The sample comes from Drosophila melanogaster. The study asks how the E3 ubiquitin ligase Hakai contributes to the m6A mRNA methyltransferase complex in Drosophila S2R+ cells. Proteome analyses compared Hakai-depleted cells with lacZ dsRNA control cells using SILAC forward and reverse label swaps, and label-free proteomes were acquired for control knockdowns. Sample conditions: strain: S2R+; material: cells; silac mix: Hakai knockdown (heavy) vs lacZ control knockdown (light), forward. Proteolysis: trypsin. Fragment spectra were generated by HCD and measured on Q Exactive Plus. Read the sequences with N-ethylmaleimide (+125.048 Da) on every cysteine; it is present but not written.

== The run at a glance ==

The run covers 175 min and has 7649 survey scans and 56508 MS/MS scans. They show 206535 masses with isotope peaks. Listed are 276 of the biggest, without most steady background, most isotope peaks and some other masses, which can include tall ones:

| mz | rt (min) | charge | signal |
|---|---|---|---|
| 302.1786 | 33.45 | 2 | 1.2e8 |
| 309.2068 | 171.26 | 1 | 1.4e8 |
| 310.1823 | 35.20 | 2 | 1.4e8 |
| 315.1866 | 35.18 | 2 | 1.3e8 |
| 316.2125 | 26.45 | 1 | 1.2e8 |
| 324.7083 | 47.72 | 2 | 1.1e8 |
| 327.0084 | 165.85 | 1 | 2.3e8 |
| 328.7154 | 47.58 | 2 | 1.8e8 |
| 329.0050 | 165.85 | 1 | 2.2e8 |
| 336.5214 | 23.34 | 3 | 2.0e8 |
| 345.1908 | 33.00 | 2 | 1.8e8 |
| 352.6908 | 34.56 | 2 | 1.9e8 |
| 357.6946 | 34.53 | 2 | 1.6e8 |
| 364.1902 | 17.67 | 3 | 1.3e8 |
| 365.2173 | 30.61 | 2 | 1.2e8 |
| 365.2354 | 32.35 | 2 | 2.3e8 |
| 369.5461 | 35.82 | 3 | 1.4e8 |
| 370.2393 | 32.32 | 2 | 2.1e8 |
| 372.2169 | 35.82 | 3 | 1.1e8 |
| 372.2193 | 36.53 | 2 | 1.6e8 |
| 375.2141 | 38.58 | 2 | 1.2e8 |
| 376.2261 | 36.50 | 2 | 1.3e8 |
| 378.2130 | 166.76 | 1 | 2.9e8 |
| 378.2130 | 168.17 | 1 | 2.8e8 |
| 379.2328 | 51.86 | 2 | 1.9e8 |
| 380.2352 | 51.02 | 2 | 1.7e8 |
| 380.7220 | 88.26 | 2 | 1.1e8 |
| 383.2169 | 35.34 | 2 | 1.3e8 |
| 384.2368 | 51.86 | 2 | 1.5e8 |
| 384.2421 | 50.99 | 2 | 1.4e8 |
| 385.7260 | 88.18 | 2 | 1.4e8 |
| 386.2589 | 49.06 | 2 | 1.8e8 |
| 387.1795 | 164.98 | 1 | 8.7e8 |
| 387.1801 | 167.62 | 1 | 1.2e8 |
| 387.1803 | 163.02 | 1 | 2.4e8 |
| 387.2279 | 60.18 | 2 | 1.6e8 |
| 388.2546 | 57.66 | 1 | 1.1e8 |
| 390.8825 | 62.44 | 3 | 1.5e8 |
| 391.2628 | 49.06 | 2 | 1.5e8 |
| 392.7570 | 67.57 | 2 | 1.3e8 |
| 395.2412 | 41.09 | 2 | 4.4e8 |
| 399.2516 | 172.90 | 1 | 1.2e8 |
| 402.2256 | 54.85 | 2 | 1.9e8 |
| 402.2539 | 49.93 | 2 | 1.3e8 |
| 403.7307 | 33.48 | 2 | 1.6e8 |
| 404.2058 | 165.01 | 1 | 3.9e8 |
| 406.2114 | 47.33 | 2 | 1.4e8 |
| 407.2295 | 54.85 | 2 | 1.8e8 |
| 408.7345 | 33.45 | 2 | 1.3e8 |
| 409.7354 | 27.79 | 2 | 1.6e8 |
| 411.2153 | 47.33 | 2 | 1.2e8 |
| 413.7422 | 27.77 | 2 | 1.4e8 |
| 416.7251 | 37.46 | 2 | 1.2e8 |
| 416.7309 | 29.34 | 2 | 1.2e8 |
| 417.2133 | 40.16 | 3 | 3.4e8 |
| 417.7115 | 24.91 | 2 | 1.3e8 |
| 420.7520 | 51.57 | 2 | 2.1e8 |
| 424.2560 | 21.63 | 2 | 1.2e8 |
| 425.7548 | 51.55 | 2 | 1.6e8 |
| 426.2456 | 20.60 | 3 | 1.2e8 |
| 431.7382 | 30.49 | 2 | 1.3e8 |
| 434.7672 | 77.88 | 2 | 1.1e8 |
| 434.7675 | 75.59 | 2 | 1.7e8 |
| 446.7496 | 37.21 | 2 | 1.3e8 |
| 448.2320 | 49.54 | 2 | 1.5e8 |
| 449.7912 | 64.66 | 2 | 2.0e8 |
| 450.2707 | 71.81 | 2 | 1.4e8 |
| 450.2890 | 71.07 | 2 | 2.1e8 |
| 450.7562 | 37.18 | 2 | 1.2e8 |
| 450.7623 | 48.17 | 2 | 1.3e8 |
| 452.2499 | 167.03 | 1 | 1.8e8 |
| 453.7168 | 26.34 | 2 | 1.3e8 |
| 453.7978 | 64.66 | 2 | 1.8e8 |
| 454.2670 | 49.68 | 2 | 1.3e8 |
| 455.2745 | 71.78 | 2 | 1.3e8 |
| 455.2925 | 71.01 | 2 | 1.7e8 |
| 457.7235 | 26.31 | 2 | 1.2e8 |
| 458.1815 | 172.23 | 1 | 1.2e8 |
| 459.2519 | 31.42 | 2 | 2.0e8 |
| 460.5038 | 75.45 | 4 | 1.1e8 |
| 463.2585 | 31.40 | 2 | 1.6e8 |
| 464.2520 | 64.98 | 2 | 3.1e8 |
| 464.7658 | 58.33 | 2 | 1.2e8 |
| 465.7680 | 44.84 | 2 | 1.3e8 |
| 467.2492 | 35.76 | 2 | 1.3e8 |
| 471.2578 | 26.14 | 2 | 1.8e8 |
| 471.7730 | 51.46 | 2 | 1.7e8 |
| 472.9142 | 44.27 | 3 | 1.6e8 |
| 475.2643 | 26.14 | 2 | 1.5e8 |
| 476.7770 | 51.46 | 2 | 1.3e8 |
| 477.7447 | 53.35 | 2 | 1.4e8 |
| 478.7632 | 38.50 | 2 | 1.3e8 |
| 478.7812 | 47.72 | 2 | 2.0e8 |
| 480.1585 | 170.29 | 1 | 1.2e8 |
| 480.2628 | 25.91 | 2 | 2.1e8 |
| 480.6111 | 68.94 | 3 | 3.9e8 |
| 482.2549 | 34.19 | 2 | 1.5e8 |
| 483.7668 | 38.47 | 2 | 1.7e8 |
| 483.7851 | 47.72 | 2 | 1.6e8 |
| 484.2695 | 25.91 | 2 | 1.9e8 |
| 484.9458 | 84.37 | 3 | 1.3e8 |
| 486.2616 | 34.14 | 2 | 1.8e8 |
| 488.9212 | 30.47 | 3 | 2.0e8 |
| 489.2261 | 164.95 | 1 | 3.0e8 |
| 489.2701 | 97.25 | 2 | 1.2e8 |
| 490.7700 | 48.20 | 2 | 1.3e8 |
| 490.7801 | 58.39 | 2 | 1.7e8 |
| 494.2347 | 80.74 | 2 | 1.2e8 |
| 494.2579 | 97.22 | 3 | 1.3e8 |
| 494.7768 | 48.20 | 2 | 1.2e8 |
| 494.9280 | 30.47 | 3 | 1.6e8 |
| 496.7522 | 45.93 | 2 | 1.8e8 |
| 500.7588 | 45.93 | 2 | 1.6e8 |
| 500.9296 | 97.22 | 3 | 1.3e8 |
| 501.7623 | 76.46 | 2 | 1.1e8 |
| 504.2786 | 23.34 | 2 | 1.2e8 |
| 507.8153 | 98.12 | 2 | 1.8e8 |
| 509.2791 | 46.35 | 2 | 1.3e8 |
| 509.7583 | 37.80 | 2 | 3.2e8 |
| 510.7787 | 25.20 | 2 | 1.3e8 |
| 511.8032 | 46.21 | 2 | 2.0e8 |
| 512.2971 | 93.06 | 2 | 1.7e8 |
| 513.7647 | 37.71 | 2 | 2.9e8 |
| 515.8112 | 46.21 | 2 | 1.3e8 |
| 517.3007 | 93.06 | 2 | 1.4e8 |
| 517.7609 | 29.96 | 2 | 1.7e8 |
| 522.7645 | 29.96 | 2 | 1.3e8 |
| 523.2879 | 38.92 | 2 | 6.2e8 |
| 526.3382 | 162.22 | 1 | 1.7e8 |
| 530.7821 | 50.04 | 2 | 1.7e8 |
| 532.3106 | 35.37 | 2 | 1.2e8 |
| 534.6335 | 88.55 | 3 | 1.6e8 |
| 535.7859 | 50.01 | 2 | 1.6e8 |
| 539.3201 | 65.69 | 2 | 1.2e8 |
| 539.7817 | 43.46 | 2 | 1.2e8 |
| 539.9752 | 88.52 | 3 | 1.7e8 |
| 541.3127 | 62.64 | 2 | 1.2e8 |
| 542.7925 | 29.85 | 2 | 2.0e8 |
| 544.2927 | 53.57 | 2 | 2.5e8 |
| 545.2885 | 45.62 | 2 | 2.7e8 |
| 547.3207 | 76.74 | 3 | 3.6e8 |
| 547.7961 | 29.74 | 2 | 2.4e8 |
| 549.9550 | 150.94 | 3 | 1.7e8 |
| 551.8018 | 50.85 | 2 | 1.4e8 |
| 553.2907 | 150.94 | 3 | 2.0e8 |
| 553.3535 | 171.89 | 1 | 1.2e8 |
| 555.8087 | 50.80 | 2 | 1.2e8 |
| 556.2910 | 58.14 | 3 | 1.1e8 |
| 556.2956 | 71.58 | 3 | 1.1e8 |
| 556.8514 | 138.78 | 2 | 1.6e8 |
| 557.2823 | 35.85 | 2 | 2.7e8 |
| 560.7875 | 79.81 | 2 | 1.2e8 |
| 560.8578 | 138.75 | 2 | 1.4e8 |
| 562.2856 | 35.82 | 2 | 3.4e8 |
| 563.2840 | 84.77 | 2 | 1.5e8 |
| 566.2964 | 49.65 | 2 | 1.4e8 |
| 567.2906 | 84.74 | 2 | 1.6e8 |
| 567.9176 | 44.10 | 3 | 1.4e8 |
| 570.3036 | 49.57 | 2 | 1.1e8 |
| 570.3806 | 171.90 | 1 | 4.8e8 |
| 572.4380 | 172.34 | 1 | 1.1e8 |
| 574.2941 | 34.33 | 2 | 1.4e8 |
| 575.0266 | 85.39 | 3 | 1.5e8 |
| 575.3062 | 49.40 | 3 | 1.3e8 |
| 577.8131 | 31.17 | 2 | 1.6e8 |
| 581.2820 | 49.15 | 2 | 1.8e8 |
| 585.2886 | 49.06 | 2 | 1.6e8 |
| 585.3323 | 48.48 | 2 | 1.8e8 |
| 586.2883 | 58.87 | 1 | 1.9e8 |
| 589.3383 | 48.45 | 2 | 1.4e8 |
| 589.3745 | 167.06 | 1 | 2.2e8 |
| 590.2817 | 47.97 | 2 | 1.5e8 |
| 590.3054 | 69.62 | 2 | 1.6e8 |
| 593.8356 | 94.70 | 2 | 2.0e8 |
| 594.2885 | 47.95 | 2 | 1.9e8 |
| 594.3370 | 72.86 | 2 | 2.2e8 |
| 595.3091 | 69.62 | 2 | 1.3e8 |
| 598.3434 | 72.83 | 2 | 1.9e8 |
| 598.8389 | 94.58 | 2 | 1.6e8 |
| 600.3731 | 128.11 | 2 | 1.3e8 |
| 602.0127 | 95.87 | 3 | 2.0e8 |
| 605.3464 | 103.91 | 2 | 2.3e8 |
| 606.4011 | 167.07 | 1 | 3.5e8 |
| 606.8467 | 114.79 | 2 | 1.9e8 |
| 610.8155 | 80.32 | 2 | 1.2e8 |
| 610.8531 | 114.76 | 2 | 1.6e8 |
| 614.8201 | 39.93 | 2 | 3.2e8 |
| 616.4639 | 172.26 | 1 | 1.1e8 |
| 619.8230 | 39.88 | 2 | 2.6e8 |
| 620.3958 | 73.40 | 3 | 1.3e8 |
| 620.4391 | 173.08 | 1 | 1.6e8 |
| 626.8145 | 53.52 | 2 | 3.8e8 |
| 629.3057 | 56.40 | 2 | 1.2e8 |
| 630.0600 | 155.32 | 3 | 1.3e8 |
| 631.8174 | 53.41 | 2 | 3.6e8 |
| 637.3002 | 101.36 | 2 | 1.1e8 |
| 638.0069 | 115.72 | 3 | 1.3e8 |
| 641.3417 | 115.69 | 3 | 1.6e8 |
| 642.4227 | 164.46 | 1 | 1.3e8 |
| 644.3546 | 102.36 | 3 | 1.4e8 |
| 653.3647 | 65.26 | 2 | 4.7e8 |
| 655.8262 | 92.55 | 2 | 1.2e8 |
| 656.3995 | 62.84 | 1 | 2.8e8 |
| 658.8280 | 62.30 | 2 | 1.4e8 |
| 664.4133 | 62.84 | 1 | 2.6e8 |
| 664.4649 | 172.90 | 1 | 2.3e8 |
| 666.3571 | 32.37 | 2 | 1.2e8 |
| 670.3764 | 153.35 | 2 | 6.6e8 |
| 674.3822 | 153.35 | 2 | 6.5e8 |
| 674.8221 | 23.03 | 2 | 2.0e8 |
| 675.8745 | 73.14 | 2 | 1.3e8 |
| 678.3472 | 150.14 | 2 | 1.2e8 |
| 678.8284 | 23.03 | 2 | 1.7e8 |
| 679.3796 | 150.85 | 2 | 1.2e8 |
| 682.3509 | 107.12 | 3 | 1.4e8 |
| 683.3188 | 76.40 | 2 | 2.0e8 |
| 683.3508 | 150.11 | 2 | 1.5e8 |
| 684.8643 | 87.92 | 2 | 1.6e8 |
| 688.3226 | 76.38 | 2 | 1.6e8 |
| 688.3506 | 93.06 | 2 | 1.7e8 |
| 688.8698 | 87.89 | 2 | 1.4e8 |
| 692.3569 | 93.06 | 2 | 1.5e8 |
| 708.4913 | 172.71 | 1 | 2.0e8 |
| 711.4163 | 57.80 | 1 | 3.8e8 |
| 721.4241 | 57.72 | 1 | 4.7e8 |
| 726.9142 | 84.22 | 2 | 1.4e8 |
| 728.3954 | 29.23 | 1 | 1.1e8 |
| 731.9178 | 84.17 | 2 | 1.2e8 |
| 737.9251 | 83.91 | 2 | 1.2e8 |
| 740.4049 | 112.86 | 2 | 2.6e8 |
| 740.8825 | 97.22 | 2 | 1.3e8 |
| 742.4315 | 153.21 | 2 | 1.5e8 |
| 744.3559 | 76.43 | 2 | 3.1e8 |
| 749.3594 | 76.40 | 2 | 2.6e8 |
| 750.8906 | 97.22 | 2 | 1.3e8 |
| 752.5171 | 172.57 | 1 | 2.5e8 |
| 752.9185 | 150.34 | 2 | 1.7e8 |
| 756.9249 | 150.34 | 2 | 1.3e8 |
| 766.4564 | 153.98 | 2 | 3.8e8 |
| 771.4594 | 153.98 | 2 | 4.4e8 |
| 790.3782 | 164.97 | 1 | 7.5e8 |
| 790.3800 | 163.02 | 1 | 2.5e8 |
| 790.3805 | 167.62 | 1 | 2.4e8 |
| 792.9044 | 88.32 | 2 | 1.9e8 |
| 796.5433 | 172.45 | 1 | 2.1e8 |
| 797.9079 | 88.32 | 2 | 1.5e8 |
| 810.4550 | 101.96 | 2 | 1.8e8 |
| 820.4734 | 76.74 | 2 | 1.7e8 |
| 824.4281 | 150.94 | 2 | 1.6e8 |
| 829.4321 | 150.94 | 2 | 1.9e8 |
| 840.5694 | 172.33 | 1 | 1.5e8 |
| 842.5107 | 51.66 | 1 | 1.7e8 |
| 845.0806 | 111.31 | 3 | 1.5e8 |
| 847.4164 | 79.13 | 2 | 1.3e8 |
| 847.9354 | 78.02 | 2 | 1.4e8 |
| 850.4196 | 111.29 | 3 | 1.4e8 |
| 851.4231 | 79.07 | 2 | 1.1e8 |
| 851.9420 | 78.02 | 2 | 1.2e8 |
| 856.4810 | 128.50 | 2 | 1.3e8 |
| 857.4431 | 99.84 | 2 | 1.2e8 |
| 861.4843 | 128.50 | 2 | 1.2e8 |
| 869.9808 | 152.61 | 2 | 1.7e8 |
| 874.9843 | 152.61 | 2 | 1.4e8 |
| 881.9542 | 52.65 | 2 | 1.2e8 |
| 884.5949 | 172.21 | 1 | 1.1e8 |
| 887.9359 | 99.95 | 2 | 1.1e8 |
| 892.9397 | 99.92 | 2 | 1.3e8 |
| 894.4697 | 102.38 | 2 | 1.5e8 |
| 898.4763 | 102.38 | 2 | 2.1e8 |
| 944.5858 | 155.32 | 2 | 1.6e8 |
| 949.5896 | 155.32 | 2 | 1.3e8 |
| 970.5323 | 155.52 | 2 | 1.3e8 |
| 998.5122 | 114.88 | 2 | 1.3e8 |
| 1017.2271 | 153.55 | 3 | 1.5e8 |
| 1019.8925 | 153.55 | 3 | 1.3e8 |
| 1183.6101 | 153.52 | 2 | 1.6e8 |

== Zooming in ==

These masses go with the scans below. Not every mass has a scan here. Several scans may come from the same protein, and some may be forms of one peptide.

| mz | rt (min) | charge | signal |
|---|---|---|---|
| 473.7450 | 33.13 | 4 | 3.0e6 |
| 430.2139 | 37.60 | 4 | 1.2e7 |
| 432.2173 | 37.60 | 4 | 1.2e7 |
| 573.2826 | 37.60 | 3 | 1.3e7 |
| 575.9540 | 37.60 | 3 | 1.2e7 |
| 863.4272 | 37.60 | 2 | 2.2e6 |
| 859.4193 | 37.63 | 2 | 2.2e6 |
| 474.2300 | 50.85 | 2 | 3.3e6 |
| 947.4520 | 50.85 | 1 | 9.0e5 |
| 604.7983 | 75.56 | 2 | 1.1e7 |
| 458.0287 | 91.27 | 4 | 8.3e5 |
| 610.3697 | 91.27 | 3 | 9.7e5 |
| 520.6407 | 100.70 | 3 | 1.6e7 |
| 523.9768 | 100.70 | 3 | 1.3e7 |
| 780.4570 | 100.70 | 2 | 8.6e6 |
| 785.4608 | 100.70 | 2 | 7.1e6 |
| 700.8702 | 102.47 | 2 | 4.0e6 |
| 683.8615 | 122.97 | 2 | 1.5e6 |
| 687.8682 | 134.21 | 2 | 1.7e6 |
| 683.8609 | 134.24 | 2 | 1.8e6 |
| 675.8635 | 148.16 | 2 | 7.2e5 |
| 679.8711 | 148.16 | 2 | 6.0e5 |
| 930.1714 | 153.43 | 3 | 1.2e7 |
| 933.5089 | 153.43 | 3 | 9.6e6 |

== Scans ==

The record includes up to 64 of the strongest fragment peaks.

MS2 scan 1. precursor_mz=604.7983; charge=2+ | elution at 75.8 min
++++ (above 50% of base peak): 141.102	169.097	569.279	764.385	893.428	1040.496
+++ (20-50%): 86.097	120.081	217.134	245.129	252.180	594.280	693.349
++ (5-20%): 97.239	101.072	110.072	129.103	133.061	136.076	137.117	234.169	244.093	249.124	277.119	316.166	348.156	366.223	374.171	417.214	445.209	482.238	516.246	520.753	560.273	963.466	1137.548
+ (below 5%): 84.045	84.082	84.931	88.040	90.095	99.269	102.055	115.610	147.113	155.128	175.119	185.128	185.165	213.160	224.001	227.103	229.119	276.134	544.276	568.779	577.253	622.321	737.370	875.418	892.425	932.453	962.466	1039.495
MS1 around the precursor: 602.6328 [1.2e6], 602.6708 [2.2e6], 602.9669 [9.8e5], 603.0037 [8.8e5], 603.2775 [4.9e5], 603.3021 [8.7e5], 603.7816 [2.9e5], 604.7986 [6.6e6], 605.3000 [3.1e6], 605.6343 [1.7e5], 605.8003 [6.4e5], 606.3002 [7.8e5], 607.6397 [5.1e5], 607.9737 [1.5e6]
Best hit: APFEAVCNPK(+8.01) (firm)
Interpreted peaks:
84.045 imm E-H2O
102.055 imm E
120.081 imm F
137.117 y1-H2O
141.102 a2
155.128 y1
169.097 b2
217.134 int. PF-CO
234.169 y2-H2O
245.129 int. PF
249.124 int. FE-CO
252.180 y2
277.119 int. FE
316.166 b3
348.156 int. FEA
366.223 y3
374.171 int. PFE
417.214 a4
445.209 b4
516.246 b5
520.753 y8^2
544.276 int. PFEAV
560.273 y9-H2O^2
569.279 y9^2
577.253 y4-NH3
594.280 y4
693.349 y5
764.385 y6
875.418 y7-H2O
893.428 y7
1040.496 y8
1137.548 y9

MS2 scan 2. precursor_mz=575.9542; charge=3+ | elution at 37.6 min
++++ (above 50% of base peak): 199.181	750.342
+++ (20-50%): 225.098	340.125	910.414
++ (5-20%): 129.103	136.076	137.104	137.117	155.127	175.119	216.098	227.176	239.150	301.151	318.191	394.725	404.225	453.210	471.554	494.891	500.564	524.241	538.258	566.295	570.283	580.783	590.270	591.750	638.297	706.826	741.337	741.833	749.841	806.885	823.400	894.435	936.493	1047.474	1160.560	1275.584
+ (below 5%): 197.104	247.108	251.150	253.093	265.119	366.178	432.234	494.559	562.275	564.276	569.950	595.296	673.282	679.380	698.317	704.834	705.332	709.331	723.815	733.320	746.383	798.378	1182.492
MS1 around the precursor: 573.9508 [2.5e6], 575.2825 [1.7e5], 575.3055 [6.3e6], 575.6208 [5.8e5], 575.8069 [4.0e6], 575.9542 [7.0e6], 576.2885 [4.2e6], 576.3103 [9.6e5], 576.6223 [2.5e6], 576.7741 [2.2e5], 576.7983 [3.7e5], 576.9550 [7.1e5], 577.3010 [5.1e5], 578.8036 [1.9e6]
Best hit: LISHDIHSNNYNYK(+8.01) (firm)
Interpreted peaks:
136.076 imm Y
137.117 y1-H2O
155.127 y1
197.104 int. SH-CO
199.181 a2
225.098 int. SH
227.176 b2
251.150 int. IH
253.093 int. HD
318.191 y2
340.125 int. SHD
366.178 int. HDI
432.234 y3
453.210 int. ISHD
471.554 y11^3
500.564 y12^3
524.241 y8^2
538.258 y13^3
566.295 b5
569.950 precursor-H2O^3
570.283 precursor-NH3^3
580.783 y9^2
595.296 y4
638.297 y10^2
679.380 b6
698.317 y11-NH3^2
704.834 b12^2
705.332 b12^2 13C
706.826 y11^2
741.337 y12-H2O^2
741.833 y12-NH3^2
750.342 y12^2
798.378 y13-NH3^2
806.885 y13^2
910.414 y7
1047.474 y8
1160.560 y9
1275.584 y10

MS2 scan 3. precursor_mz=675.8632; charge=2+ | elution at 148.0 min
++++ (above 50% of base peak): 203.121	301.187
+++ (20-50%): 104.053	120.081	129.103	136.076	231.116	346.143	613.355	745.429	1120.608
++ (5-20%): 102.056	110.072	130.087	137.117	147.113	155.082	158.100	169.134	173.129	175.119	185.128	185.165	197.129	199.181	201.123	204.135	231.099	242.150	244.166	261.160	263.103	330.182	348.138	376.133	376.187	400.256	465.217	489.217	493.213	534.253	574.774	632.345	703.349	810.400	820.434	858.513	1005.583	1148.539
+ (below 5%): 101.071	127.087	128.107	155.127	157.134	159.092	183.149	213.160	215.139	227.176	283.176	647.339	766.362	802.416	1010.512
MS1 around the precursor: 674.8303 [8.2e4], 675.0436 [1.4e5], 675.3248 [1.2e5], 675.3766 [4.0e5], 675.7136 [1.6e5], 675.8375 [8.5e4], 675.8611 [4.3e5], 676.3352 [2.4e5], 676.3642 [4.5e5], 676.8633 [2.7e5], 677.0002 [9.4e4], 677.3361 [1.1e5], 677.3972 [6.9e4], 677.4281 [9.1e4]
Best hit: MVDFLLTMVPGK (firm)
Interpreted peaks:
104.053 imm M
120.081 imm F
127.087 int. PG-CO
129.103 y1-H2O
130.087 y1-NH3
147.113 y1
155.082 int. PG
169.134 int. VP-CO
197.129 int. VP
199.181 int. LL-CO
203.121 a2
204.135 y2
215.139 int. LT
227.176 int. LL
231.116 b2
261.160 int. FL
263.103 int. DF
283.176 y3-H2O
301.187 y3
346.143 b3
376.187 int. DFL
400.256 y4
465.217 a4
493.213 b4
632.345 y6
745.429 y7
802.416 b7-H2O
820.434 b7
858.513 y8
1005.583 y9
1120.608 y10

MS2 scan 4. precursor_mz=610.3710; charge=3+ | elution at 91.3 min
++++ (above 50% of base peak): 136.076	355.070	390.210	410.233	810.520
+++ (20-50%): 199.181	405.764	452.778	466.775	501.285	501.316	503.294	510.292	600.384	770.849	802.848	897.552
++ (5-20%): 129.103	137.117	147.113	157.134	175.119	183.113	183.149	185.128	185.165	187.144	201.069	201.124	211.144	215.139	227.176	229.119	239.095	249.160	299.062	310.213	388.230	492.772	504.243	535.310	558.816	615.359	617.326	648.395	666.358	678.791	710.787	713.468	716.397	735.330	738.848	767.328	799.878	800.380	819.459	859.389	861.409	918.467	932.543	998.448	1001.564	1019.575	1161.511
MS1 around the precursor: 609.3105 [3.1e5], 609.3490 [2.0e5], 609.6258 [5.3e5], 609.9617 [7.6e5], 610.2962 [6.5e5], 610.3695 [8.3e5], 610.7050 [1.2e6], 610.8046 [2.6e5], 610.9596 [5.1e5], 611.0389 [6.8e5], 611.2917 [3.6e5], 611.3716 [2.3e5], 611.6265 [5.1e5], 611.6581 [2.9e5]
Best hit: LRHQLGNLSPLVLVNR (firm)
Interpreted peaks:
175.119 y1
183.113 int. LS-H2O
183.149 int. PL-CO
201.124 int. LS
211.144 int. PL
310.213 int. PLV
388.230 y3
405.764 y7^2
410.233 b7^2
466.775 b8^2
501.285 b9-H2O^2
501.316 y4
510.292 b9^2
535.310 b4
558.816 b10^2
600.384 y5
615.359 b11^2
648.395 b5
713.468 y6
810.520 y7
819.459 b7
897.552 y8
932.543 b8
1001.564 b9-H2O
1019.575 b9

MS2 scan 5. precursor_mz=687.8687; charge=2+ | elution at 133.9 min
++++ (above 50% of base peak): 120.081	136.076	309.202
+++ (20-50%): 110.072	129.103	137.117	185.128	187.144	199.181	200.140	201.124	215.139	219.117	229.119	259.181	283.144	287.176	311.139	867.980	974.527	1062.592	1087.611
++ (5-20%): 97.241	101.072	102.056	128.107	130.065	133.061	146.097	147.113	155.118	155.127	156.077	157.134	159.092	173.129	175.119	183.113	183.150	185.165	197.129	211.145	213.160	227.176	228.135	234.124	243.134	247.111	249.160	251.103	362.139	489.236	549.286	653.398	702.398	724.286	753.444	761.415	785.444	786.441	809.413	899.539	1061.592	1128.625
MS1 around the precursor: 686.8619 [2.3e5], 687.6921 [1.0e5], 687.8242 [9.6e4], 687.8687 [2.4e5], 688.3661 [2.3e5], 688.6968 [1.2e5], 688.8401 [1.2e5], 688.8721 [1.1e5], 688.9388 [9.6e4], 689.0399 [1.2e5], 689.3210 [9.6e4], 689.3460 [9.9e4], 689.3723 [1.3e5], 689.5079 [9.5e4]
Best hit: M(+15.99)VDFLLTMVPGK(+8.01) (tentative)
Interpreted peaks:
120.081 imm F
137.117 y1-H2O
155.127 y1
183.113 b2-CH4SO
219.117 a2
247.111 b2
309.202 y3
362.139 b3
753.444 y7
1128.625 y10

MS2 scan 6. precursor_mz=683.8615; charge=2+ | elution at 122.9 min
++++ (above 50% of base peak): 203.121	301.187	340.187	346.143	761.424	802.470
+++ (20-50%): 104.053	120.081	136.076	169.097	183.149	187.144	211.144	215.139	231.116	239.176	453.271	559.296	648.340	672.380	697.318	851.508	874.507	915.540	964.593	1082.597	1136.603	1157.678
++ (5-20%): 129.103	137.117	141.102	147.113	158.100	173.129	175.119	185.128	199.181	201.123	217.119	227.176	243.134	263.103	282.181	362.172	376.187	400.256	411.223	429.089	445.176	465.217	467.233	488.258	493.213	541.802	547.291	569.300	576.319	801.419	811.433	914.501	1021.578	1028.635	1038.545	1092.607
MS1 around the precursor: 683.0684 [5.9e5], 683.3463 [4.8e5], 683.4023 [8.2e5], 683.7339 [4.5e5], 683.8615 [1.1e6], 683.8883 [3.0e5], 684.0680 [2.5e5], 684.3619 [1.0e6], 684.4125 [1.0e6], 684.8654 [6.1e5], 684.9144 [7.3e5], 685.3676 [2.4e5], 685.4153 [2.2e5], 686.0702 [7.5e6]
Against scan 3, this peptide measures about 16.00 Da heavier. The peaks in common include scan 3's b2, b3, b4, y1, y3 and y4. Shifted by that mass: that scan's y6 to 648.340, y7 to 761.424, y8 to 874.507, y9 to 1021.578, y10 to 1136.603.
Best hit: MVDFLLTM(+15.99)VPGK (firm)
Interpreted peaks:
104.053 imm M
120.081 imm F
129.103 y1-H2O
147.113 y1
203.121 a2
231.116 b2
301.187 y3
346.143 b3
362.172 int. VDF
376.187 int. DFL
400.256 y4
465.217 a4
493.213 b4
547.291 y5
648.340 y6
761.424 y7
874.507 y8
1021.578 y9
1136.603 y10

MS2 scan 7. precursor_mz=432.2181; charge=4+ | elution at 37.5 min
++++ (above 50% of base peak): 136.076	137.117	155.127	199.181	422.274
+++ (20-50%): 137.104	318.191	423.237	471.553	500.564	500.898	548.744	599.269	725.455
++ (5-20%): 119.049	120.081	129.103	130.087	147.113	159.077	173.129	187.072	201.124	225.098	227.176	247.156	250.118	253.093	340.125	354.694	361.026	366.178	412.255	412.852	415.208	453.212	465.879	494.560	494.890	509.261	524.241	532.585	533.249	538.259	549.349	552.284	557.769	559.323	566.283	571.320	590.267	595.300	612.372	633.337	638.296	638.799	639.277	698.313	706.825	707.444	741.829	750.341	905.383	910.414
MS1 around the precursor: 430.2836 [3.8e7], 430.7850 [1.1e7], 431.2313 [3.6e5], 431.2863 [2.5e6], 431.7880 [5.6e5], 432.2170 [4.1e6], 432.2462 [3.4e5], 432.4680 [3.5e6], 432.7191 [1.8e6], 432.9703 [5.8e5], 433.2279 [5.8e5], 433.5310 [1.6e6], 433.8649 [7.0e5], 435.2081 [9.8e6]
Same neutral mass as scan 2, at another charge and at about the same time. Shared peaks include scan 2's y7, y8^2, y10^2, y11^2, y11^3, y12^2, y12^3 and y13^3.
Best hit: LISHDIHSNNYNYK(+8.01) (firm)
Interpreted peaks:
136.076 imm Y
137.117 y1-H2O
155.127 y1
199.181 a2
227.176 b2
318.191 y2
340.125 int. SHD
366.178 int. HDI
415.208 y3-NH3
453.212 int. ISHD
471.553 y11^3
500.564 y12^3
500.898 y12^3 13C
509.261 b9^2
524.241 y8^2
538.259 y13^3
557.769 b10-NH3^2
595.300 y4
638.296 y10^2
638.799 y10^2 13C
698.313 y11-NH3^2
706.825 y11^2
741.829 y12-NH3^2
750.341 y12^2
910.414 y7

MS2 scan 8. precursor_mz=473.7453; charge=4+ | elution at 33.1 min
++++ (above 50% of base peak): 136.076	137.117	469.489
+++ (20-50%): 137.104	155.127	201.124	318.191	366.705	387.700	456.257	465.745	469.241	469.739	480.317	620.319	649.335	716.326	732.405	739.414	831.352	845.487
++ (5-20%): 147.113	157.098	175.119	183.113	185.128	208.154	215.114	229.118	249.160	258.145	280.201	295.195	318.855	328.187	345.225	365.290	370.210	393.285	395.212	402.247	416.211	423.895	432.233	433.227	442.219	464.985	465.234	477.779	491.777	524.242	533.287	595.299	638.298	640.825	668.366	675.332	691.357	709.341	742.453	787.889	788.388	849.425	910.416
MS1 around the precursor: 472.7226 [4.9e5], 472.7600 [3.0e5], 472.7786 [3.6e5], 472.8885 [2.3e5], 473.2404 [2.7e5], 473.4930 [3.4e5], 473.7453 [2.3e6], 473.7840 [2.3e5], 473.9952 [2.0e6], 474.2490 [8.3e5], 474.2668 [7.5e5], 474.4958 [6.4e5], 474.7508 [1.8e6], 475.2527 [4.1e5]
Against scan 7, the neutral mass is about 166.11 Da heavier. The peaks in common include scan 7's y1, y2, y4, y7, y8^2 and y10^2. Moved by the same mass: scan 7's b2 to 393.285 (b3 here).
Best hit: R(+10.01)LISHDIHSNNYNYK(+8.01) (firm)
Interpreted peaks:
136.076 imm Y
137.117 y1-H2O
155.127 y1
183.113 int. IS-H2O
201.124 int. IS
229.118 int. DI
280.201 b2
318.191 y2
328.187 b8^3
365.290 a3
366.705 b6^2
393.285 b3
395.212 b10^3
432.233 y3
433.227 b11^3
469.241 precursor-H2O^4
469.489 precursor-NH3^4
469.739 precursor-NH3^4 13C
480.317 b4
491.777 b8^2
524.242 y8^2
595.299 y4
638.298 y10^2
640.825 b11-NH3^2
649.335 b11^2
709.341 y5
732.405 b6
787.889 b13^2
788.388 b13^2 13C
845.487 b7
910.416 y7

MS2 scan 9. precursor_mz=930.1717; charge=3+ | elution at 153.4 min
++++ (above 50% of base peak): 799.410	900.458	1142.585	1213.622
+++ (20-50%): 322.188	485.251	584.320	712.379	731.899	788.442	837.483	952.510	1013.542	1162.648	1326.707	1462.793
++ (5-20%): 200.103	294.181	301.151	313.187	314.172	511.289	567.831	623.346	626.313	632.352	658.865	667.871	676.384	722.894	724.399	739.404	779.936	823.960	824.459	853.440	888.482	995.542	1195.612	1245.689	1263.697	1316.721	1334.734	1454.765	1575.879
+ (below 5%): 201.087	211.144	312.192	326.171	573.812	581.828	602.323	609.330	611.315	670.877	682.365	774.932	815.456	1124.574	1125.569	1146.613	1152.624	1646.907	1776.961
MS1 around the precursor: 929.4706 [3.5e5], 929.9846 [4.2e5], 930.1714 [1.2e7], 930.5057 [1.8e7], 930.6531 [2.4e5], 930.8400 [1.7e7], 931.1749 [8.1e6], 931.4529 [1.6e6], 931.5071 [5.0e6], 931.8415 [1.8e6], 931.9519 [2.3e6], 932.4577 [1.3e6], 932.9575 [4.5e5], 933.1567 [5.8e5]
Best hit: VSSSIHLIDPLTAQIAELTSQVYFR (firm)
Interpreted peaks:
200.103 int. AQ
201.087 int. AE
211.144 int. PL
294.181 int. PLT-H2O
301.151 int. TAQ
312.192 int. PLT
313.187 int. AQI
314.172 int. IAE
322.188 y2
326.171 int. IDP
485.251 y3
511.289 int. PLTAQ
581.828 b11^2
584.320 y4
611.315 b6
623.346 b12-H2O^2
632.352 b12^2
658.865 b13-H2O^2
667.871 b13^2
712.379 y5
722.894 b14-H2O^2
724.399 b7
731.899 b14^2
788.442 b15^2
799.410 y6
823.960 b16^2
824.459 b16^2 13C
837.483 b8
888.482 b17^2
900.458 y7
952.510 b9
995.542 b19^2
1013.542 y8
1124.574 y9-H2O
1125.569 y9-H2O 13C
1142.585 y9
1152.624 b22^2
1162.648 b11
1195.612 y10-H2O
1213.622 y10
1245.689 b12-H2O
1263.697 b12
1316.721 b13-H2O
1326.707 y11
1334.734 b13
1454.765 y12
1462.793 b14
1575.879 b15
1646.907 b16

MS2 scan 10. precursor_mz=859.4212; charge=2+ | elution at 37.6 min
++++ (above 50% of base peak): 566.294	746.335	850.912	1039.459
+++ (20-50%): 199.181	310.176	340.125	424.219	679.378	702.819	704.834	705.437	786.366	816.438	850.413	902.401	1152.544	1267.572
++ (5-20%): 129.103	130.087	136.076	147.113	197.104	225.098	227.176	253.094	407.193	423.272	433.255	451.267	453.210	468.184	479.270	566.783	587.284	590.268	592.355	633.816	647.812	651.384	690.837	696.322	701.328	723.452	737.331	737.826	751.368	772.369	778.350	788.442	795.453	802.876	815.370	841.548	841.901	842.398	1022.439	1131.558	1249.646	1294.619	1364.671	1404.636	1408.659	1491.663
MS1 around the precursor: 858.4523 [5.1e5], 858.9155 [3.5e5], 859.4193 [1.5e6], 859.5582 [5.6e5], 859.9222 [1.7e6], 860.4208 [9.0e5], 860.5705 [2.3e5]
Relative to scan 2, this peptide measures about 8.01 Da lighter. Recurring here: that scan's b2, b5, b6 and b12^2. Moved by the same mass: scan 2's y1 to 147.113, y2 to 310.176, y3 to 424.219, y4 to 587.284, y7 to 902.401.
Best hit: LISHDIHSNNYNYK (firm)
Interpreted peaks:
129.103 y1-H2O
130.087 y1-NH3
136.076 imm Y
147.113 y1
197.104 int. SH-CO
199.181 a2
225.098 int. SH
227.176 b2
253.094 int. HD
310.176 y2
340.125 int. SHD
407.193 y3-NH3
423.272 a4
424.219 y3
433.255 b4-H2O
451.267 b4
453.210 int. ISHD
566.294 b5
587.284 y4
647.812 b11^2
651.384 a6
679.378 b6
696.322 b12-NH3^2
701.328 y5
702.819 y11^2
704.834 b12^2
737.331 y12-H2O^2
737.826 y12-NH3^2
746.335 y12^2
786.366 b13^2
788.442 a7
802.876 y13^2
815.370 y6
816.438 b7
850.413 precursor-H2O^2
850.912 precursor-NH3^2
902.401 y7
1022.439 y8-NH3
1039.459 y8
1131.558 b10
1152.544 y9
1267.572 y10
1294.619 b11
1404.636 y11
1408.659 b12
1491.663 y12

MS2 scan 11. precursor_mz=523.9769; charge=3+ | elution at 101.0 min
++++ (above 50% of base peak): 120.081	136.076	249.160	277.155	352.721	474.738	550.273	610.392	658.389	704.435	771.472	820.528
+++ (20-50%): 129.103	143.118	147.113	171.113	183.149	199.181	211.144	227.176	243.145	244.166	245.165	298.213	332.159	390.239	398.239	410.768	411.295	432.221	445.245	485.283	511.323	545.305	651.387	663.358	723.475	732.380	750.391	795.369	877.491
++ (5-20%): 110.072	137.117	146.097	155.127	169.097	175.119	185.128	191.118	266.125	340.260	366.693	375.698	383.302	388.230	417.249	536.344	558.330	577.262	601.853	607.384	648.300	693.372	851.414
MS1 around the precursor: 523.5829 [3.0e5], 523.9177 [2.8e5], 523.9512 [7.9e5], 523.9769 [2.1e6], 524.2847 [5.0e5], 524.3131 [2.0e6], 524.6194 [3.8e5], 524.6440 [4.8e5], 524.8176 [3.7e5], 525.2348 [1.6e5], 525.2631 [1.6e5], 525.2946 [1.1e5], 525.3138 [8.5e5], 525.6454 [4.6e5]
Best hit: HQLGNLSPLVLVNR(+10.01) (firm)
Interpreted peaks:
110.072 imm H
185.128 y1
266.125 b2
366.693 b7-H2O^2
375.698 b7^2
398.239 y3
410.768 y7^2
511.323 y4
550.273 b5
610.392 y5
663.358 b6
723.475 y6
732.380 b7-H2O
750.391 b7
820.528 y7

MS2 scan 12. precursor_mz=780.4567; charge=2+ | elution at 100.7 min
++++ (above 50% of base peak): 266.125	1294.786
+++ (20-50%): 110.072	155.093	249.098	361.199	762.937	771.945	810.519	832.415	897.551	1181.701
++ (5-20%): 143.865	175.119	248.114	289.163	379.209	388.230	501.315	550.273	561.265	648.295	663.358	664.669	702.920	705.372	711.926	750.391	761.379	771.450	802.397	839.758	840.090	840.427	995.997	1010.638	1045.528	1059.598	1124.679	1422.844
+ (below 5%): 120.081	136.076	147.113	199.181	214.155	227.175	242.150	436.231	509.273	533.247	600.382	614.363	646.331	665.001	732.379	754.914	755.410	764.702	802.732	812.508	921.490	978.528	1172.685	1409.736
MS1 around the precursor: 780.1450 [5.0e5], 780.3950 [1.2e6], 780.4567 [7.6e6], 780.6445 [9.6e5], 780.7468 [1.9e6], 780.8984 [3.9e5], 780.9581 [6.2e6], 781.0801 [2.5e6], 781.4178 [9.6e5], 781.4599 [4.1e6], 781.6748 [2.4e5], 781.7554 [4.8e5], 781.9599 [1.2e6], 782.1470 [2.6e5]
Compared with scan 11, the neutral mass is about 10.01 Da lighter. Recurring here: scan 11's b2, b5, b6 and b7. Shifted by that mass: scan 11's y1 to 175.119, y3 to 388.230, y4 to 501.315, y5 to 600.382, y7 to 810.519.
Best hit: HQLGNLSPLVLVNR (firm)
Interpreted peaks:
110.072 imm H
175.119 y1
214.155 int. QL-CO
242.150 int. QL
248.114 b2-H2O
249.098 b2-NH3
266.125 b2
289.163 y2
361.199 b3-H2O
379.209 b3
388.230 y3
436.231 b4
501.315 y4
533.247 b5-NH3
550.273 b5
600.382 y5
646.331 b6-NH3
663.358 b6
702.920 y13-H2O^2
711.926 y13^2
732.379 b7-H2O
750.391 b7
771.450 precursor-H2O^2
771.945 precursor-NH3^2
810.519 y7
897.551 y8
1010.638 y9
1059.598 b10
1124.679 y10
1172.685 b11
1181.701 y11
1294.786 y12
1422.844 y13

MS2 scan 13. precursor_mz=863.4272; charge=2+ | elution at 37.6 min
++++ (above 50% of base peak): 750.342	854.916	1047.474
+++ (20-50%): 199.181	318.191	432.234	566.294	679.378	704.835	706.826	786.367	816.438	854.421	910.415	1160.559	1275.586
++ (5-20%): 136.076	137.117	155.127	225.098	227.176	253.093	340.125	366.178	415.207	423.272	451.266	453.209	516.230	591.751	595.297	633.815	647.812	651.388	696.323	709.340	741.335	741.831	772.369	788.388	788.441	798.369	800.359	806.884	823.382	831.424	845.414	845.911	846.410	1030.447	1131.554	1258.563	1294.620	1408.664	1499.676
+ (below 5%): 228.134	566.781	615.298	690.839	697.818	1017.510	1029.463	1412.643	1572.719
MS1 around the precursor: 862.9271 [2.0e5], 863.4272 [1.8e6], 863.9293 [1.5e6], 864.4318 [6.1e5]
The same neutral mass as scan 2, in a different charge state and at about the same time. Recurring here: scan 2's y4, y7, y8, y9, y10, y11^2, y12^2 and y13^2.
Best hit: LISHDIHSNNYNYK(+8.01) (firm)
Interpreted peaks:
136.076 imm Y
137.117 y1-H2O
155.127 y1
199.181 a2
225.098 int. SH
227.176 b2
253.093 int. HD
318.191 y2
340.125 int. SHD
366.178 int. HDI
415.207 y3-NH3
423.272 a4
432.234 y3
451.266 b4
453.209 int. ISHD
566.294 b5
595.297 y4
647.812 b11^2
651.388 a6
679.378 b6
696.323 b12-NH3^2
697.818 y11-H2O^2
704.835 b12^2
706.826 y11^2
709.340 y5
741.335 y12-H2O^2
741.831 y12-NH3^2
750.342 y12^2
786.367 b13^2
788.441 a7
798.369 y13-NH3^2
806.884 y13^2
816.438 b7
823.382 y6
854.421 precursor-H2O^2
854.916 precursor-NH3^2
910.415 y7
1017.510 b9
1029.463 y8-H2O
1030.447 y8-NH3
1047.474 y8
1131.554 b10
1160.559 y9
1258.563 y10-NH3
1275.586 y10
1294.620 b11
1408.664 b12
1412.643 y11
1499.676 y12

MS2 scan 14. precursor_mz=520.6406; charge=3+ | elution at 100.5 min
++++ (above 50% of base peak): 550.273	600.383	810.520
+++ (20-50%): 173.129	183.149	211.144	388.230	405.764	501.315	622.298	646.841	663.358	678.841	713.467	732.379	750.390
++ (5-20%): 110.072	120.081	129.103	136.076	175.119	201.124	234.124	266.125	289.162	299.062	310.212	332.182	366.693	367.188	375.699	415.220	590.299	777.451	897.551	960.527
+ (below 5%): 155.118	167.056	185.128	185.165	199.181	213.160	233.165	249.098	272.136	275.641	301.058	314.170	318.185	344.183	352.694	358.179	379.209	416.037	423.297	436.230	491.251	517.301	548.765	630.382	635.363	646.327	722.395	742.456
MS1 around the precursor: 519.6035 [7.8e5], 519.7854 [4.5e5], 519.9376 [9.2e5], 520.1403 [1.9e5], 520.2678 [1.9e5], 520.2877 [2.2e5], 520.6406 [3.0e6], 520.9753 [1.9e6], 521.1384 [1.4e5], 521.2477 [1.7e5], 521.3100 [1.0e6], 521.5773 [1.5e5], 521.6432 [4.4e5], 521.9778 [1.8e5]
The same neutral mass as scan 12, in a different charge state and at about the same time. The peaks in common include scan 12's b7, y1, y2, y3, y4, y5, y7 and y8.
Best hit: HQLGNLSPLVLVNR (firm)
Interpreted peaks:
110.072 imm H
173.129 int. LS-CO
175.119 y1
183.149 int. PL-CO
185.165 int. LV-CO
201.124 int. LS
211.144 int. PL
213.160 int. LV
249.098 b2-NH3
266.125 b2
272.136 y2-NH3
275.641 b5^2
289.162 y2
310.212 int. PLV
332.182 b6^2
366.693 b7-H2O^2
367.188 b7-NH3^2
375.699 b7^2
379.209 b3
388.230 y3
405.764 y7^2
415.220 b8-H2O^2
423.297 int. PLVL
436.230 b4
501.315 y4
550.273 b5
600.383 y5
635.363 a6
646.327 b6-NH3
663.358 b6
713.467 y6
722.395 a7
732.379 b7-H2O
750.390 b7
810.520 y7
897.551 y8
960.527 b9

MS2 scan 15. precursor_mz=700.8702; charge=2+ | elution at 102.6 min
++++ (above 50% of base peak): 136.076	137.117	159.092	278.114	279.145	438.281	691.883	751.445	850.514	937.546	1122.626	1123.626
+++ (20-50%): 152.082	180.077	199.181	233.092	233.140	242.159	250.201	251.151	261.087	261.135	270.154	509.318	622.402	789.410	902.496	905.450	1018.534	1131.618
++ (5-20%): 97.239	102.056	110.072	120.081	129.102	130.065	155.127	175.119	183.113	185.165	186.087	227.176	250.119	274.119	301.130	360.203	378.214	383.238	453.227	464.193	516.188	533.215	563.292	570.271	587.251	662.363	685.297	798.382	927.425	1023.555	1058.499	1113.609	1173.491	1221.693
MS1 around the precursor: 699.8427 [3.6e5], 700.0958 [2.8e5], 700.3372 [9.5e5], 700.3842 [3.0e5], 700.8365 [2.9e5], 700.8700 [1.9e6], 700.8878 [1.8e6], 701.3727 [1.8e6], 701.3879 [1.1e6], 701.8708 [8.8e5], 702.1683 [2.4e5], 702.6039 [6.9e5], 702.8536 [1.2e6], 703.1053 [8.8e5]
Best hit: YNWSVEIAPVSK(+8.01) (firm)
Interpreted peaks:
102.056 imm E
136.076 imm Y
137.117 y1-H2O
155.127 y1
159.092 imm W
242.159 y2
250.119 a2
261.087 b2-NH3
274.119 int. WS
278.114 b2
301.130 int. NW
438.281 y4
464.193 b3
509.318 y5
533.215 b4-H2O
622.402 y6
751.445 y7
850.514 y8
937.546 y9
1123.626 y10

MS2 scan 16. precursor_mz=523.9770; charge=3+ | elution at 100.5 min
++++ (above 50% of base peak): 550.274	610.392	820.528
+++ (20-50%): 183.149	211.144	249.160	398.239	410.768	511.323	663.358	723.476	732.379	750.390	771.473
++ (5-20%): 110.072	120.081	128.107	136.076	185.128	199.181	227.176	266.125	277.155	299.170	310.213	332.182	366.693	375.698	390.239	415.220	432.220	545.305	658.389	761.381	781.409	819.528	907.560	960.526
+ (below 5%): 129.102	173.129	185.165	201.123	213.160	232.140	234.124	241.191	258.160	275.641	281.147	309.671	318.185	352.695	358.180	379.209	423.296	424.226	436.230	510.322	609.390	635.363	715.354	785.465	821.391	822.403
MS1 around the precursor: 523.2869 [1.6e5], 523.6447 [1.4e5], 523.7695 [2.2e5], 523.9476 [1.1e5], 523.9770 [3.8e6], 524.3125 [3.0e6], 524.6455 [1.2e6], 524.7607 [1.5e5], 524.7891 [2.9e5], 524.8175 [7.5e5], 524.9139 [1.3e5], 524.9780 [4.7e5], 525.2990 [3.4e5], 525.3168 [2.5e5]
Same precursor as scan 11 and at about the same time. Shared peaks include scan 11's b7^2, y1, y3, y4, y5, y6, y7 and y7^2.
Best hit: HQLGNLSPLVLVNR(+10.01) (firm)
Interpreted peaks:
110.072 imm H
173.129 int. LS-CO
183.149 int. PL-CO
185.128 y1
185.165 int. LV-CO
201.123 int. LS
211.144 int. PL
213.160 int. LV
266.125 b2
275.641 b5^2
299.170 y2
310.213 int. PLV
332.182 b6^2
366.693 b7-H2O^2
375.698 b7^2
379.209 b3
398.239 y3
410.768 y7^2
415.220 b8-H2O^2
423.296 int. PLVL
424.226 b8^2
436.230 b4
511.323 y4
550.274 b5
610.392 y5
635.363 a6
663.358 b6
723.476 y6
732.379 b7-H2O
750.390 b7
785.465 precursor^2
820.528 y7
907.560 y8
960.526 b9

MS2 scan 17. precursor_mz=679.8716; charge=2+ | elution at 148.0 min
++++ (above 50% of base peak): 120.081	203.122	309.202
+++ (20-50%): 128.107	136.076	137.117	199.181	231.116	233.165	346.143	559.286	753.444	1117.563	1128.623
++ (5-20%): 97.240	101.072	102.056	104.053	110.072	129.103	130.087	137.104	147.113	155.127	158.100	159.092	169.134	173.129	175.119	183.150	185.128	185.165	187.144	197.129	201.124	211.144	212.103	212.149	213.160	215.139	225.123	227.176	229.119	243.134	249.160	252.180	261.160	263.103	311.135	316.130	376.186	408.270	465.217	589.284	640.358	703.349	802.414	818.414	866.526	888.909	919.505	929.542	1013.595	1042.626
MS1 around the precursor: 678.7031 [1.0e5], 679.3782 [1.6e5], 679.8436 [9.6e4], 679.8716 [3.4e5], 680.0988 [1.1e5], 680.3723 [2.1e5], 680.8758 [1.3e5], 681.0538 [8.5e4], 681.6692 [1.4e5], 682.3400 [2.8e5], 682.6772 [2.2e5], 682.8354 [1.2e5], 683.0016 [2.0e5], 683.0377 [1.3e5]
Compared with scan 3, the neutral mass is about 8.02 Da heavier. The peaks in common include that scan's b2 and b3. Shifted by that mass: scan 3's y1 to 155.127, y2 to 212.149, y3 to 309.202, y4 to 408.270, y6 to 640.358.
Best hit: MVDFLLTMVPGK(+8.01) (firm)
Interpreted peaks:
104.053 imm M
120.081 imm F
137.117 y1-H2O
155.127 y1
169.134 int. VP-CO
187.144 int. LT-CO
197.129 int. VP
199.181 int. LL-CO
203.122 a2
212.149 y2
215.139 int. LT
227.176 int. LL
231.116 b2
233.165 int. FL-CO
261.160 int. FL
263.103 int. DF
309.202 y3
346.143 b3
376.186 int. DFL
408.270 y4
640.358 y6
753.444 y7
802.414 b7-H2O
866.526 y8
1013.595 y9
1128.623 y10

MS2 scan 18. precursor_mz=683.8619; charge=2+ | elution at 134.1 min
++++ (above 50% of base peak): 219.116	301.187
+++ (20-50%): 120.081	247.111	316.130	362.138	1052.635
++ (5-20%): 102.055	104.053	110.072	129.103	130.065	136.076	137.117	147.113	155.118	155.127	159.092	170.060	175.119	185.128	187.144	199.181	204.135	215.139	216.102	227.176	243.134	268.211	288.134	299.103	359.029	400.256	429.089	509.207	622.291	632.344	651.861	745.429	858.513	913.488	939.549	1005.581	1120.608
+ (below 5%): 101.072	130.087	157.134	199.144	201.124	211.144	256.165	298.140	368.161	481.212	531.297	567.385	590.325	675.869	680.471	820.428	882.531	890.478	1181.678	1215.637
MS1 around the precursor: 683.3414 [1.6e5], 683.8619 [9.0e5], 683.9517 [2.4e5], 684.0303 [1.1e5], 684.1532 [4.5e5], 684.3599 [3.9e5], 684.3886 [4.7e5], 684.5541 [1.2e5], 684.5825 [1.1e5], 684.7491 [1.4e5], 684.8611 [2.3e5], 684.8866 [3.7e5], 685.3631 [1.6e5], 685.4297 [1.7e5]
Same precursor as scan 6, but 11 min later. A modification may sit on another residue here, which would move the fragments between the two sites. Shared peaks include that scan's y1, y3 and y4.
Best hit: M(+15.99)VDFLLTMVPGK (firm)
Interpreted peaks:
104.053 imm M
120.081 imm F
129.103 y1-H2O
130.087 y1-NH3
147.113 y1
187.144 int. LT-CO
199.181 int. LL-CO
204.135 y2
215.139 int. LT
219.116 a2
227.176 int. LL
247.111 b2
298.140 b3-CH4SO
301.187 y3
362.138 b3
400.256 y4
481.212 a4
509.207 b4
531.297 y5
622.291 b5
632.344 y6
651.861 precursor-CH4SO^2
745.429 y7
858.513 y8
1005.581 y9
1120.608 y10

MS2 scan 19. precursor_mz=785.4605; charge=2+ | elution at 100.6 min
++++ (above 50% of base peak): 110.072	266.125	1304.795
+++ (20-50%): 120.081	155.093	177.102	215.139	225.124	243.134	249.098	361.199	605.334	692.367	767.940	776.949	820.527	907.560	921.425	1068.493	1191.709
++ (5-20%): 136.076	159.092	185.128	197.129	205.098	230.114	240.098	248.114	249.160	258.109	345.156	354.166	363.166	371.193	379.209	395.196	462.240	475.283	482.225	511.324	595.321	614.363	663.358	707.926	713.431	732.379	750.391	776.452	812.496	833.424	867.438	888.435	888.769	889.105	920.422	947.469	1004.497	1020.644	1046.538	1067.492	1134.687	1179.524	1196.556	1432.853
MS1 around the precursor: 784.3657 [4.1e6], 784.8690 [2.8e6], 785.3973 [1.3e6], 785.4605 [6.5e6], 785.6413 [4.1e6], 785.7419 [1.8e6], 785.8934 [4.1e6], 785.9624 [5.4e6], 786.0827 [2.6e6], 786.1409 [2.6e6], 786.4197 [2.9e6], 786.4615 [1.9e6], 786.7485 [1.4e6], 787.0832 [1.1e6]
Same neutral mass as scan 11, at another charge and at about the same time. Recurring here: that scan's b2, b6, b7, y1, y4 and y7.
Best hit: HQLGNLSPLVLVNR(+10.01) (firm)
Interpreted peaks:
110.072 imm H
185.128 y1
248.114 b2-H2O
249.098 b2-NH3
266.125 b2
361.199 b3-H2O
379.209 b3
511.324 y4
663.358 b6
707.926 y13-H2O^2
732.379 b7-H2O
750.391 b7
776.452 precursor-H2O^2
776.949 precursor-NH3^2
820.527 y7
907.560 y8
1020.644 y9
1134.687 y10
1191.709 y11
1304.795 y12
1432.853 y13

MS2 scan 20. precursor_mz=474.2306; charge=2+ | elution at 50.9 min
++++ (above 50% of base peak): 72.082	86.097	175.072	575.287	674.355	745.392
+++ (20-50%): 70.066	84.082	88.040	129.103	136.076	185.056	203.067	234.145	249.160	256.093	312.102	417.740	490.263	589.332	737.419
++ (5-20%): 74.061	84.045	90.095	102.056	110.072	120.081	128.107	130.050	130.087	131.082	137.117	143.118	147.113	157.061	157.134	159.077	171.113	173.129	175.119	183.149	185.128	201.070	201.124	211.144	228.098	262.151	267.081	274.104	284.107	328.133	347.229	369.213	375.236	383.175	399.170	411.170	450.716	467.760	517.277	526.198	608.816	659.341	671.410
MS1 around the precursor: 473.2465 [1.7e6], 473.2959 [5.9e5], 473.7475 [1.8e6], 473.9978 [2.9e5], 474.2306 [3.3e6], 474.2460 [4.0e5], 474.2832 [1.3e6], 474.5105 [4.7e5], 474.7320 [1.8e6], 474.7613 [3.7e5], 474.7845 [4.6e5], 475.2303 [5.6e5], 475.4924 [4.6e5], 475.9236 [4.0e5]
Best hit: DSAVCLSK (firm)
Interpreted peaks:
72.082 imm V
84.082 imm K-NH3
86.097 imm L/I
88.040 a1
129.103 y1-H2O
130.087 y1-NH3
131.082 int. SA-CO
143.118 int. AV-CO
147.113 y1
159.077 int. SA
171.113 int. AV
173.129 int. LS-CO
175.072 a2
185.056 b2-H2O
201.124 int. LS
203.067 b2
234.145 y2
256.093 b3-H2O
274.104 b3
328.133 int. VC
347.229 y3
399.170 int. AVC
575.287 y4
674.355 y5
745.392 y6

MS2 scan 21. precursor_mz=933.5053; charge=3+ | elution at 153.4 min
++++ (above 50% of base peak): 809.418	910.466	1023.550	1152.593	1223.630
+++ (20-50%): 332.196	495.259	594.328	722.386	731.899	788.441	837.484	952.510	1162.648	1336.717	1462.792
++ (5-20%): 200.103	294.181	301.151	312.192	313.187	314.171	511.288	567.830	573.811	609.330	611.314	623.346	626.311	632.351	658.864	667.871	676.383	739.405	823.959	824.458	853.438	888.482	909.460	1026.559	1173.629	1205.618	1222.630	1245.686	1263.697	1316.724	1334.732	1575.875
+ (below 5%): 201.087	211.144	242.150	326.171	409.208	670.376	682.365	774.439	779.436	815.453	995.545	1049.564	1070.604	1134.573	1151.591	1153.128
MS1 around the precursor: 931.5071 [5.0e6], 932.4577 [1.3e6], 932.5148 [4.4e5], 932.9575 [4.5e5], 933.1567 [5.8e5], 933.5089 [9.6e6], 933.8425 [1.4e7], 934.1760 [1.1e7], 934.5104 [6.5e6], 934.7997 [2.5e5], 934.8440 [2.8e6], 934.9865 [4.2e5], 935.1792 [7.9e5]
Relative to scan 9, the neutral mass is about 10.00 Da heavier. Shared peaks include that scan's b13^2, b14, b14^2, b15, b15^2, b16^2, b17^2 and b19^2. Shifted by that mass: scan 9's y2 to 332.196, y3 to 495.259, y4 to 594.328, y5 to 722.386, y6 to 809.418.
Best hit: VSSSIHLIDPLTAQIAELTSQVYFR(+10.01) (firm)
Interpreted peaks:
200.103 int. AQ
201.087 int. AE
211.144 int. PL
242.150 int. QI
294.181 int. PLT-H2O
301.151 int. TAQ
312.192 int. PLT
313.187 int. AQI
314.171 int. IAE
326.171 int. IDP
332.196 y2
495.259 y3
511.288 int. PLTAQ
594.328 y4
611.314 b6
623.346 b12-H2O^2
632.351 b12^2
658.864 b13-H2O^2
667.871 b13^2
722.386 y5
731.899 b14^2
779.436 b15-H2O^2
788.441 b15^2
809.418 y6
815.453 b16-NH3^2
823.959 b16^2
824.458 b16^2 13C
837.484 b8
888.482 b17^2
910.466 y7
952.510 b9
995.545 b19^2
1023.550 y8
1049.564 b10
1134.573 y9-H2O
1152.593 y9
1162.648 b11
1205.618 y10-H2O
1223.630 y10
1245.686 b12-H2O
1263.697 b12
1316.724 b13-H2O
1334.732 b13
1336.717 y11
1462.792 b14
1575.875 b15

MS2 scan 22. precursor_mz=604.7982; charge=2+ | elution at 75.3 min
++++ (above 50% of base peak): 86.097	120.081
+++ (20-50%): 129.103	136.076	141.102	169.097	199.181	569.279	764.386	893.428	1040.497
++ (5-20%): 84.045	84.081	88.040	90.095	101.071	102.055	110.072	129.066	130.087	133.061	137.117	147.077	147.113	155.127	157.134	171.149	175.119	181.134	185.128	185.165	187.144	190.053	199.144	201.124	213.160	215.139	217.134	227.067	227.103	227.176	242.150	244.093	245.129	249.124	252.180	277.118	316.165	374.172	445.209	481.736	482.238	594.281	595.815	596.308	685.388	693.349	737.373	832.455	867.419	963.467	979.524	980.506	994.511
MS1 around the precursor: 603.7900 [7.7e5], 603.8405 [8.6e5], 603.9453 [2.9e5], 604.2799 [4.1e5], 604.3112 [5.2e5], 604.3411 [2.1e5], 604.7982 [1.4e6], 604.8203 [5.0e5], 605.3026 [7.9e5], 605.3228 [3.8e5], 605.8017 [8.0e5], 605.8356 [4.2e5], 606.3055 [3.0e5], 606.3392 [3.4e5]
The same precursor as scan 1 and at about the same time. The peaks in common include that scan's y1, y2, y4, y5, y6, y7, y8 and y9^2.
Best hit: APFEAVCNPK(+8.01) (firm)
Interpreted peaks:
84.045 imm E-H2O
102.055 imm E
120.081 imm F
137.117 y1-H2O
141.102 a2
155.127 y1
169.097 b2
252.180 y2
316.165 b3
374.172 int. PFE
445.209 b4
569.279 y9^2
594.281 y4
693.349 y5
764.386 y6
893.428 y7
1040.497 y8

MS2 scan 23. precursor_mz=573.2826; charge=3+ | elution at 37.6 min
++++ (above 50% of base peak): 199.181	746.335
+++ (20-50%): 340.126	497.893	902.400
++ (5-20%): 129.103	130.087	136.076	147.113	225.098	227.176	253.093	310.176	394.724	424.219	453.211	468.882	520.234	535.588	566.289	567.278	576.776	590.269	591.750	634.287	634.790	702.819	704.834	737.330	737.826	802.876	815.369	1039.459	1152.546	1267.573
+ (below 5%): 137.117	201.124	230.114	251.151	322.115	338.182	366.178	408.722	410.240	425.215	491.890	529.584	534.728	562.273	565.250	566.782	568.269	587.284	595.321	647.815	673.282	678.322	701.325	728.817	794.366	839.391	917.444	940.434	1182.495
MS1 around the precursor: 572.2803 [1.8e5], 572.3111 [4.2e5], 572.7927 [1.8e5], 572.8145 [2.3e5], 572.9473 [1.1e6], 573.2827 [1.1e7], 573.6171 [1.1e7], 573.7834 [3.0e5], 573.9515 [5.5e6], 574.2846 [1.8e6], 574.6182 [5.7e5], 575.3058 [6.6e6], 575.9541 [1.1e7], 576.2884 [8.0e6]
The same neutral mass as scan 10, at another charge and at about the same time. The peaks in common include that scan's y6, y7, y8, y9, y10, y11^2, y12^2 and y13^2.
Best hit: LISHDIHSNNYNYK (firm)
Interpreted peaks:
129.103 y1-H2O
130.087 y1-NH3
136.076 imm Y
147.113 y1
199.181 a2
201.124 int. IS
225.098 int. SH
227.176 b2
251.151 int. IH
253.093 int. HD
310.176 y2
322.115 int. SHD-H2O
338.182 int. ISH
340.126 int. SHD
366.178 int. HDI
408.722 b7^2
424.219 y3
453.211 int. ISHD
468.882 y11^3
497.893 y12^3
520.234 y8^2
535.588 y13^3
566.289 b5
567.278 precursor-H2O^3
576.776 y9^2
587.284 y4
634.287 y10^2
634.790 y10^2 13C
647.815 b11^2
701.325 y5
702.819 y11^2
704.834 b12^2
737.330 y12-H2O^2
737.826 y12-NH3^2
746.335 y12^2
794.366 y13-NH3^2
802.876 y13^2
815.369 y6
902.400 y7
1039.459 y8
1152.546 y9
1267.573 y10

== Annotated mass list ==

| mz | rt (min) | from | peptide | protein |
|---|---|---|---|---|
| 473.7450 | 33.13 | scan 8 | R(+10.01)LISHDIHSNNYNYK(+8.01) | Nmd3 |
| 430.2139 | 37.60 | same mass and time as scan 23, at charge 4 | LISHDIHSNNYNYK | Nmd3 |
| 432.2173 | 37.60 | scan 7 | LISHDIHSNNYNYK(+8.01) | Nmd3 |
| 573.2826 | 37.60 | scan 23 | LISHDIHSNNYNYK | Nmd3 |
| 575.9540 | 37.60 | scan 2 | LISHDIHSNNYNYK(+8.01) | Nmd3 |
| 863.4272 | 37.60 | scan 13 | LISHDIHSNNYNYK(+8.01) | Nmd3 |
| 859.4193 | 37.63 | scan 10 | LISHDIHSNNYNYK | Nmd3 |
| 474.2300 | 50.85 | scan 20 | DSAVCLSK | Nmd3 |
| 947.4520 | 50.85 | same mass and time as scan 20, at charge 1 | DSAVCLSK | Nmd3 |
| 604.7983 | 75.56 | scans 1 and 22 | APFEAVCNPK(+8.01) | Nmd3 |
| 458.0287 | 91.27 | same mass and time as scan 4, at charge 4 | LRHQLGNLSPLVLVNR | Nmd3 |
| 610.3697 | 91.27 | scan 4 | LRHQLGNLSPLVLVNR | Nmd3 |
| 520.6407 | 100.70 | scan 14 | HQLGNLSPLVLVNR | Nmd3 |
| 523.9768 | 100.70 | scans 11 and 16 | HQLGNLSPLVLVNR(+10.01) | Nmd3 |
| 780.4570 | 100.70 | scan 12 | HQLGNLSPLVLVNR | Nmd3 |
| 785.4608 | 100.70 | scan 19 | HQLGNLSPLVLVNR(+10.01) | Nmd3 |
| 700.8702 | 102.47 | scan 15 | YNWSVEIAPVSK(+8.01) | Nmd3 |
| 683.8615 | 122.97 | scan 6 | MVDFLLTM(+15.99)VPGK | Nmd3 |
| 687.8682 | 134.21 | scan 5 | M(+15.99)VDFLLTMVPGK(+8.01) (only a guess) | Nmd3, if the peptide is right |
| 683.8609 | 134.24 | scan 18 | M(+15.99)VDFLLTMVPGK | Nmd3 |
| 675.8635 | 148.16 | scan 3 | MVDFLLTMVPGK | Nmd3 |
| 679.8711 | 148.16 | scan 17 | MVDFLLTMVPGK(+8.01) | Nmd3 |
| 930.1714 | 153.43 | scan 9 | VSSSIHLIDPLTAQIAELTSQVYFR | Nmd3 |
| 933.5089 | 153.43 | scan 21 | VSSSIHLIDPLTAQIAELTSQVYFR(+10.01) | Nmd3 |

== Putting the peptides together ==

- Scans 1, 2, 3, 4, 6, 7, 8, 9, 10, 11, 12, 13, 14, 15, 16, 17, 18, 19, 20, 21, 22 and 23: 9 peptides of 60S ribosomal export protein NMD3 (Nmd3, O46050). These scans cover residues 217-228, 234-268 and 270-320 of its 521 residues. Scan 5 may belong here too.